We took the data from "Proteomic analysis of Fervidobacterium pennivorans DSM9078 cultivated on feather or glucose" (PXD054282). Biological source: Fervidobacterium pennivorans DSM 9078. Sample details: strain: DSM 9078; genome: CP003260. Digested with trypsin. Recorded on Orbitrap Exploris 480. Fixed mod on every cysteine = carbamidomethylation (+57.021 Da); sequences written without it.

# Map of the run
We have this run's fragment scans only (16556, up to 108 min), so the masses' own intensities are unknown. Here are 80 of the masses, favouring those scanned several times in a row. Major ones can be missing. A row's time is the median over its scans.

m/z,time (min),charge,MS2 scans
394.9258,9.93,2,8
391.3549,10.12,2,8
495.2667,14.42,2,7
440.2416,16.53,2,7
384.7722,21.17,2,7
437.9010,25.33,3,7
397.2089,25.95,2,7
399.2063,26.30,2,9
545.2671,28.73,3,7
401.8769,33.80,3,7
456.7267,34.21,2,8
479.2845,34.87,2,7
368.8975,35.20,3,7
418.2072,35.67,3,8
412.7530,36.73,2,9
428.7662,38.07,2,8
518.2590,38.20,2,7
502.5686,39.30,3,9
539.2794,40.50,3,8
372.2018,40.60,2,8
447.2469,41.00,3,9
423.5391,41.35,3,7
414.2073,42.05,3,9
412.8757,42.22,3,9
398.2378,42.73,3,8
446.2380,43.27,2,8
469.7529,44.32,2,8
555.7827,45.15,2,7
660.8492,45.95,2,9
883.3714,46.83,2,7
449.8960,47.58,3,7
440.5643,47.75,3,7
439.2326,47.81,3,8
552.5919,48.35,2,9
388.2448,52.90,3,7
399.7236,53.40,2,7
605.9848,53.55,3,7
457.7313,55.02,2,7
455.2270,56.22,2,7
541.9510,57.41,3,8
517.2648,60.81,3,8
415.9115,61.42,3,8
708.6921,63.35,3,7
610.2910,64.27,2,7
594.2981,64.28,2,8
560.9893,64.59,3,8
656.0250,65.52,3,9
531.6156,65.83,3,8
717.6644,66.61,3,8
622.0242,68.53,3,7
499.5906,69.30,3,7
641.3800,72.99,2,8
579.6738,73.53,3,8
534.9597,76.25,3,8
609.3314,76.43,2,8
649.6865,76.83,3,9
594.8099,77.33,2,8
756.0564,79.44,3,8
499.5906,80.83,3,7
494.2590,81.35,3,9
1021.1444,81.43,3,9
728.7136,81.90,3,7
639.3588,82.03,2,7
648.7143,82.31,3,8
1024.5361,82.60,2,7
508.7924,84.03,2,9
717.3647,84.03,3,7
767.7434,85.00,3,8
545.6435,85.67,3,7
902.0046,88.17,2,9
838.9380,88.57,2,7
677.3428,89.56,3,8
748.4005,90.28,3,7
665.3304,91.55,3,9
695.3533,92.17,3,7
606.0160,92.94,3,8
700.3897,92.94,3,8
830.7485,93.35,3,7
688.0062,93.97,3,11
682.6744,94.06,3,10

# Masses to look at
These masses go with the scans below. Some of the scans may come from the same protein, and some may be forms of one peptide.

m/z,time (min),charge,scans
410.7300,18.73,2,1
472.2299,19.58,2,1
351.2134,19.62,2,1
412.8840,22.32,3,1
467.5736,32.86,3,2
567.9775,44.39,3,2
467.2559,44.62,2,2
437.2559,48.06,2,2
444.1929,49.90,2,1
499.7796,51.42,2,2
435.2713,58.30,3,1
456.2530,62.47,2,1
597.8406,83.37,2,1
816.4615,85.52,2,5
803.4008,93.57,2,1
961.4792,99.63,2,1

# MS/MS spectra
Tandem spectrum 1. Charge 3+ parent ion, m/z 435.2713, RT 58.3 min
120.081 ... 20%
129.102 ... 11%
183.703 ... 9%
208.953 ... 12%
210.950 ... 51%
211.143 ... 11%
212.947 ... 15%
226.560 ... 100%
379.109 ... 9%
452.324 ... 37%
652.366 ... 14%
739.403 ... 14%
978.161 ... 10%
Marked peaks: 120.081 = imm F | 129.102 = y1-H2O | 452.324 = b4 | 652.366 = y6 | 739.403 = y7
ID: KPLIISSGFTLK 90%
Protein: Outer membrane protein beta-barrel domain-containing protein (Ferpe_1816, H9UEC4)

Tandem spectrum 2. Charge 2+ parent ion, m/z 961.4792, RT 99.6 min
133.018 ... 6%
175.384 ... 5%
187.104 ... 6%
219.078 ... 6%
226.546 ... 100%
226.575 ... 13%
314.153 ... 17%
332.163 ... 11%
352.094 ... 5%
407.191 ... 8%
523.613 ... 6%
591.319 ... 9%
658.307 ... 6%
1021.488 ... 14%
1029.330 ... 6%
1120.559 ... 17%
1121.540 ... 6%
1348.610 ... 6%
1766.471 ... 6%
Marked peaks: 219.078 = b2 | 314.153 = b3-H2O | 332.163 = b3 | 407.191 = y3 | 591.319 = y5 | 1021.488 = y9 | 1120.559 = y10
ID: MSILEDIVSLDDALMEK 90%
Protein: Elongation factor G (Ferpe_0029, H9U9J8)

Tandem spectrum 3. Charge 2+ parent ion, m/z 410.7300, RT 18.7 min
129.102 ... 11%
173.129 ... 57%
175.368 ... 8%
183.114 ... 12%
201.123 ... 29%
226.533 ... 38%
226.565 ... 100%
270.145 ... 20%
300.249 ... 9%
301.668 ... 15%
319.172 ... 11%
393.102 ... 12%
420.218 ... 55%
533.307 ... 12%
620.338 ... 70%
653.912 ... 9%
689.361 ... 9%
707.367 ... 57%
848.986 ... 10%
Marked peaks: 173.129 = a2 | 183.114 = b2-H2O | 201.123 = b2 | 270.145 = b3-H2O | 301.668 = y6-H2O++ | 319.172 = y3 | 420.218 = y4 | 533.307 = y5 | 620.338 = y6 | 689.361 = y7-H2O | 707.367 = y7
ID: LSSITSGR 99%
Protein: Elongation factor G (Ferpe_0029, H9U9J8)

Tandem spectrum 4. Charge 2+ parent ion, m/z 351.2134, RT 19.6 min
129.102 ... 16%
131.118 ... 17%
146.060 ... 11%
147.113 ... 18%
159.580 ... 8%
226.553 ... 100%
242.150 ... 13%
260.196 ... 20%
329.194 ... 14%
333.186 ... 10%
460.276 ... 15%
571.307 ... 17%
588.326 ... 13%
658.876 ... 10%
Marked peaks: 129.102 = y1-H2O | 147.113 = y1 | 242.150 = b3 | 460.276 = y4 | 571.307 = y6-NH3 | 588.326 = y6
ID: IAGLAEK 80%
Protein: GTPase Der (der, H9UEJ0), if the peptide is right

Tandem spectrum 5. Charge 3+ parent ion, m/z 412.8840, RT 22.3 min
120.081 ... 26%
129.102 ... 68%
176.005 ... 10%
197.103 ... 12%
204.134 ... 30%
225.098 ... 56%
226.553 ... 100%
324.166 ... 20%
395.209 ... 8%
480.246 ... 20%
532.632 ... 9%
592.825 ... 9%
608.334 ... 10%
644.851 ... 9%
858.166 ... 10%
Marked peaks: 120.081 = imm F | 129.102 = y1-H2O | 197.103 = a2 | 204.134 = y2 | 225.098 = b2 | 324.166 = b3 | 480.246 = y4 | 608.334 = y5
ID: SHVGTFKFEGK 99%
Protein: Elongation factor G (Ferpe_0029, H9U9J8)

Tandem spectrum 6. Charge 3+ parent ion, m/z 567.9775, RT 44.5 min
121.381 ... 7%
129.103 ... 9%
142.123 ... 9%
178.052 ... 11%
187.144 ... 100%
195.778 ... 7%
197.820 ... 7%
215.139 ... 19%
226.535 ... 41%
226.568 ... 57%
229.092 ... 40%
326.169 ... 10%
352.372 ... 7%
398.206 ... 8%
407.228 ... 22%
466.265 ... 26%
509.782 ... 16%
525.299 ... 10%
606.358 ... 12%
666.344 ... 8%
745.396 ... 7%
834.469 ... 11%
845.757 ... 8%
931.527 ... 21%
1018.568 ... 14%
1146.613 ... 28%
Marked peaks: 129.103 = y1-H2O | 187.144 = a2 | 215.139 = b2 | 229.092 = NN internal | 326.169 = PLD internal | 407.228 = y3 | 466.265 = y8++ | 509.782 = y9++ | 525.299 = PLDAK internal | 606.358 = y5 | 834.469 = y7 | 931.527 = y8 | 1146.613 = y11
ID: TINNIGASPLDAKPYK 90%
Protein: Elongation factor G (Ferpe_0029, H9U9J8)

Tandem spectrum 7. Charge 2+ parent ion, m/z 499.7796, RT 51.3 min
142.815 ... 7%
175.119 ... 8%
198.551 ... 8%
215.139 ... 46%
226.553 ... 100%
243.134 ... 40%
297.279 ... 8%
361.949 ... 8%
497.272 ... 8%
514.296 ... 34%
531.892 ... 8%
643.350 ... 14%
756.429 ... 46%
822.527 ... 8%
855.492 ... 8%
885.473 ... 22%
Marked peaks: 175.119 = y1 | 215.139 = a2 | 243.134 = b2 | 497.272 = y4-NH3 | 514.296 = y4 | 643.350 = y5 | 756.429 = y6 | 885.473 = y7
ID: IEIEPLER 99%
Protein: Elongation factor G (Ferpe_0029, H9U9J8)

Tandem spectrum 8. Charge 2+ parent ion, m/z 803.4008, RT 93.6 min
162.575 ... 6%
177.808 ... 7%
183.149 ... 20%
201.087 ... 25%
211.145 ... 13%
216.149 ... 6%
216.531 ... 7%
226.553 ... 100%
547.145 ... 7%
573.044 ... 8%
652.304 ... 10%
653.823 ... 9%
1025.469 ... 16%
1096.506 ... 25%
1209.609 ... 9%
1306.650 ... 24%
Marked peaks: 183.149 = PL-CO internal | 201.087 = b2 | 211.145 = PL internal | 652.304 = y5 | 653.823 = y11++ | 1025.469 = y8 | 1096.506 = y9 | 1209.609 = y10 | 1306.650 = y11
ID: AEVPLAEMLDFQSR 90%
Protein: Elongation factor G (Ferpe_0029, H9U9J8)

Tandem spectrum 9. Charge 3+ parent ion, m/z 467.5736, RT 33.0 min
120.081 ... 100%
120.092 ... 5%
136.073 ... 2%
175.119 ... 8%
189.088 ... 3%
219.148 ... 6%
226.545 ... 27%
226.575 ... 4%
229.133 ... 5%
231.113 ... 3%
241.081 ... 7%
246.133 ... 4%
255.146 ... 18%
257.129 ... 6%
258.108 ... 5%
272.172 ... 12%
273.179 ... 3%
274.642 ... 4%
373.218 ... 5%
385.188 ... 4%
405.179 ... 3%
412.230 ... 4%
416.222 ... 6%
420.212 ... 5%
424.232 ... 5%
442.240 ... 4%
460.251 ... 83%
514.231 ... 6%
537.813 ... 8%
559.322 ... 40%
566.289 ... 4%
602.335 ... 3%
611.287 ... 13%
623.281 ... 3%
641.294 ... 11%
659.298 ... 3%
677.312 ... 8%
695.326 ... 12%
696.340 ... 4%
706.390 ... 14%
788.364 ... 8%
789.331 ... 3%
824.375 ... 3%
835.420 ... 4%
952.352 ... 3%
Marked peaks: none
ID: unidentified

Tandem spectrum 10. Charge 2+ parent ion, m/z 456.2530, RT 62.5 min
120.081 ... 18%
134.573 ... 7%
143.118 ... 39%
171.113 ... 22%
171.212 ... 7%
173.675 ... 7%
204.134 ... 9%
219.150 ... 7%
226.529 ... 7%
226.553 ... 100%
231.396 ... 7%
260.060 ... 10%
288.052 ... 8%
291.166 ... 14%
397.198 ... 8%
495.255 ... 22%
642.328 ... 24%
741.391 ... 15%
Marked peaks: 120.081 = imm F | 143.118 = a2 | 171.113 = b2 | 204.134 = y2 | 291.166 = y3 | 495.255 = y5 | 642.328 = y6 | 741.391 = y7
ID: GIVFGFSGK 99%
Protein: Outer membrane protein beta-barrel domain-containing protein (Ferpe_1816, H9UEC4)

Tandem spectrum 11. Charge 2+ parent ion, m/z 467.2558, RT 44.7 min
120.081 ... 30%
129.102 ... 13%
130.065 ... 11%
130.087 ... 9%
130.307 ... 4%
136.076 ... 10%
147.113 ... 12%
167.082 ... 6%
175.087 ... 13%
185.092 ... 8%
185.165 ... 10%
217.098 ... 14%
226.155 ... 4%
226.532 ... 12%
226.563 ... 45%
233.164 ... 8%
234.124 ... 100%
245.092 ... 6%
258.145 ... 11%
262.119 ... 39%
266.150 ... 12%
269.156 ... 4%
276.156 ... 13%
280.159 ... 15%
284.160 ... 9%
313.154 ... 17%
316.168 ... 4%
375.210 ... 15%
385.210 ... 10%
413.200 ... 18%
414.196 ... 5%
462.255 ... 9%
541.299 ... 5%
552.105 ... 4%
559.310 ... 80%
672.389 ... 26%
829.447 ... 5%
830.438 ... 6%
Marked peaks: 120.081 = imm F | 129.102 = y1-H2O | 130.087 = y1-NH3 | 147.113 = y1 | 167.082 = PS-H2O internal | 185.092 = PS internal | 234.124 = a2 | 245.092 = b2-NH3 | 258.145 = y2-H2O | 262.119 = b2 | 266.150 = PSV-H2O internal | 276.156 = y2 | 280.159 = y5++ | 284.160 = PSV internal | 462.255 = y4 | 541.299 = y5-H2O | 559.310 = y5 | 672.389 = y6
ID: NFIPSVEK 99%
Protein: Elongation factor G (Ferpe_0029, H9U9J8)

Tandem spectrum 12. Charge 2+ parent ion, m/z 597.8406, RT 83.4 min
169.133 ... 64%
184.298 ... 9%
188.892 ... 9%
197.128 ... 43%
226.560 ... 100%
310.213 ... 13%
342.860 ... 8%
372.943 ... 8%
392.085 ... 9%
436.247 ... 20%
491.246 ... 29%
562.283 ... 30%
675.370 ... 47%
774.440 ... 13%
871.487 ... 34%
Marked peaks: 197.128 = a2 | 310.213 = IVP internal | 436.247 = y9++ | 491.246 = y5 | 562.283 = y6 | 675.370 = y7 | 774.440 = y8 | 871.487 = y9
ID: (-17.03)-QIVPVLAGSAEK 90%
Protein: Elongation factor G (Ferpe_0029, H9U9J8)

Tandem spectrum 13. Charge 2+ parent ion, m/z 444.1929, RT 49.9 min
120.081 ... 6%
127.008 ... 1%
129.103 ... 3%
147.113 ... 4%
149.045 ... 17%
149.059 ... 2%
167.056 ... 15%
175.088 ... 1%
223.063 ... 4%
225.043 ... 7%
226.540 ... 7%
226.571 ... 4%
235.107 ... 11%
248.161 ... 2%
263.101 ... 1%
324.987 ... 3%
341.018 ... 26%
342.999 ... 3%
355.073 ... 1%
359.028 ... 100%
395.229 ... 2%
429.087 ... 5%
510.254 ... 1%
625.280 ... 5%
Marked peaks: 120.081 = imm F | 129.103 = y1-H2O | 147.113 = y1 | 235.107 = a2 | 248.161 = y2 | 263.101 = b2 | 395.229 = y3 | 510.254 = y4 | 625.280 = y5
ID: DFDDFTK 90%
Protein: Outer membrane protein beta-barrel domain-containing protein (Ferpe_1816, H9UEC4)

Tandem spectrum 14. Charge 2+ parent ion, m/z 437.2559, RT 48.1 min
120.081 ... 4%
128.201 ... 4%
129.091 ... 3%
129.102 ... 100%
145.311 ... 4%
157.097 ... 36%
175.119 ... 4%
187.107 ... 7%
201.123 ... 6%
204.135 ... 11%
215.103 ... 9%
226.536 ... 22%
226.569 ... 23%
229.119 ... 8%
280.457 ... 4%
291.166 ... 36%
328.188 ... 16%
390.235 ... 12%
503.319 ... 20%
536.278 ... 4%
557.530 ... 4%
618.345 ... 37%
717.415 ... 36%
Marked peaks: 129.102 = a2 | 157.097 = b2 | 187.107 = y2-NH3 | 201.123 = DL-CO internal | 204.135 = y2 | 215.103 = VD internal | 229.119 = DL internal | 291.166 = y3 | 328.188 = VDL internal | 390.235 = y4 | 503.319 = y5 | 618.345 = y6 | 717.415 = y7
ID: GVVDLVSGK 99%
Protein: Elongation factor G (Ferpe_0029, H9U9J8)

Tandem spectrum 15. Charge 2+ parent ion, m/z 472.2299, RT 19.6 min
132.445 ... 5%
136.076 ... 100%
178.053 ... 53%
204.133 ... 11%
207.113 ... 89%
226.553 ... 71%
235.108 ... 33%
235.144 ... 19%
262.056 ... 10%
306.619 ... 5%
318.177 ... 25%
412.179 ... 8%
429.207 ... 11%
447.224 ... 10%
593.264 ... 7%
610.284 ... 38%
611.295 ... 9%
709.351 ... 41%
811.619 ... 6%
Marked peaks: 136.076 = imm Y | 204.133 = y2 | 207.113 = a2 | 235.108 = b2 | 318.177 = y3 | 429.207 = y4-H2O | 447.224 = y4 | 610.284 = y5 | 709.351 = y6
ID: AYVYENGK 99%
Protein: Elongation factor G (Ferpe_0029, H9U9J8)

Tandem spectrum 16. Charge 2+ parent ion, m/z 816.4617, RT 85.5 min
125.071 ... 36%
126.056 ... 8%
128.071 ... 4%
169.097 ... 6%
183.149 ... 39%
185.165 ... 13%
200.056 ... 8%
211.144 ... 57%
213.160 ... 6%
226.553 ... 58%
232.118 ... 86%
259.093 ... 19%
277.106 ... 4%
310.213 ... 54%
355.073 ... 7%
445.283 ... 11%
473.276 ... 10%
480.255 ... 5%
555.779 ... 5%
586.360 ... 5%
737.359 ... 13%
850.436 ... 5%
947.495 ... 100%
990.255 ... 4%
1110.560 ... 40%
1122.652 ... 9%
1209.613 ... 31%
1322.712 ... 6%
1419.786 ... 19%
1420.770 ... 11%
Marked peaks: 183.149 = PI-CO internal | 185.165 = a2 | 211.144 = PI internal | 213.160 = b2 | 310.213 = b3 | 473.276 = PIVY internal | 480.255 = y4 | 555.779 = y10++ | 737.359 = y7 | 850.436 = y8 | 947.495 = y9 | 1110.560 = y10 | 1209.613 = y11 | 1322.712 = y12
ID: IVPIVYPIGAEASFR 99%
Protein: Elongation factor G (Ferpe_0029, H9U9J8)

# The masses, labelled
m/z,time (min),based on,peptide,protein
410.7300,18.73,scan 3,LSSITSGR,Elongation factor G (H9U9J8)
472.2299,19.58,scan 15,AYVYENGK,Elongation factor G (H9U9J8)
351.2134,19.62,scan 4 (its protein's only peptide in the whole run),IAGLAEK (uncertain),"der, if the peptide is right (rests on one peptide)"
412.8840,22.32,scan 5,SHVGTFKFEGK,Elongation factor G (H9U9J8)
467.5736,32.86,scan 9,unlabelled,-
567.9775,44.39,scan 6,TINNIGASPLDAKPYK,Elongation factor G (H9U9J8)
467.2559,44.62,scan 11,NFIPSVEK,Elongation factor G (H9U9J8)
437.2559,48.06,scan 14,GVVDLVSGK,Elongation factor G (H9U9J8)
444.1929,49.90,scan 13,DFDDFTK,Outer membrane protein beta-barrel domain-containing protein (H9UEC4)
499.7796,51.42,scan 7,IEIEPLER,Elongation factor G (H9U9J8)
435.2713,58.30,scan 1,KPLIISSGFTLK,Outer membrane protein beta-barrel domain-containing protein (H9UEC4)
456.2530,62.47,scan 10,GIVFGFSGK,Outer membrane protein beta-barrel domain-containing protein (H9UEC4)
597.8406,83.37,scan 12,(-17.03)-QIVPVLAGSAEK,Elongation factor G (H9U9J8)
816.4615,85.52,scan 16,IVPIVYPIGAEASFR,Elongation factor G (H9U9J8)
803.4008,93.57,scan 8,AEVPLAEMLDFQSR,Elongation factor G (H9U9J8)
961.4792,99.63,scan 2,MSILEDIVSLDDALMEK,Elongation factor G (H9U9J8)

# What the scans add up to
- Scans 1, 10 and 13: 3 peptides of Outer membrane protein beta-barrel domain-containing protein (Ferpe_1816, H9UEC4). These scans cover residues 85-96, 134-142 and 159-165 of its 243 residues.
- Scans 2, 3, 5, 6, 7, 8, 11, 12, 14, 15 and 16: 11 peptides of Elongation factor G (Ferpe_0029, H9U9J8). These scans cover residues 54-64, 148-179, 198-214, 238-249, 259-274, 495-502, 520-527 and 629-650 of its 685 residues.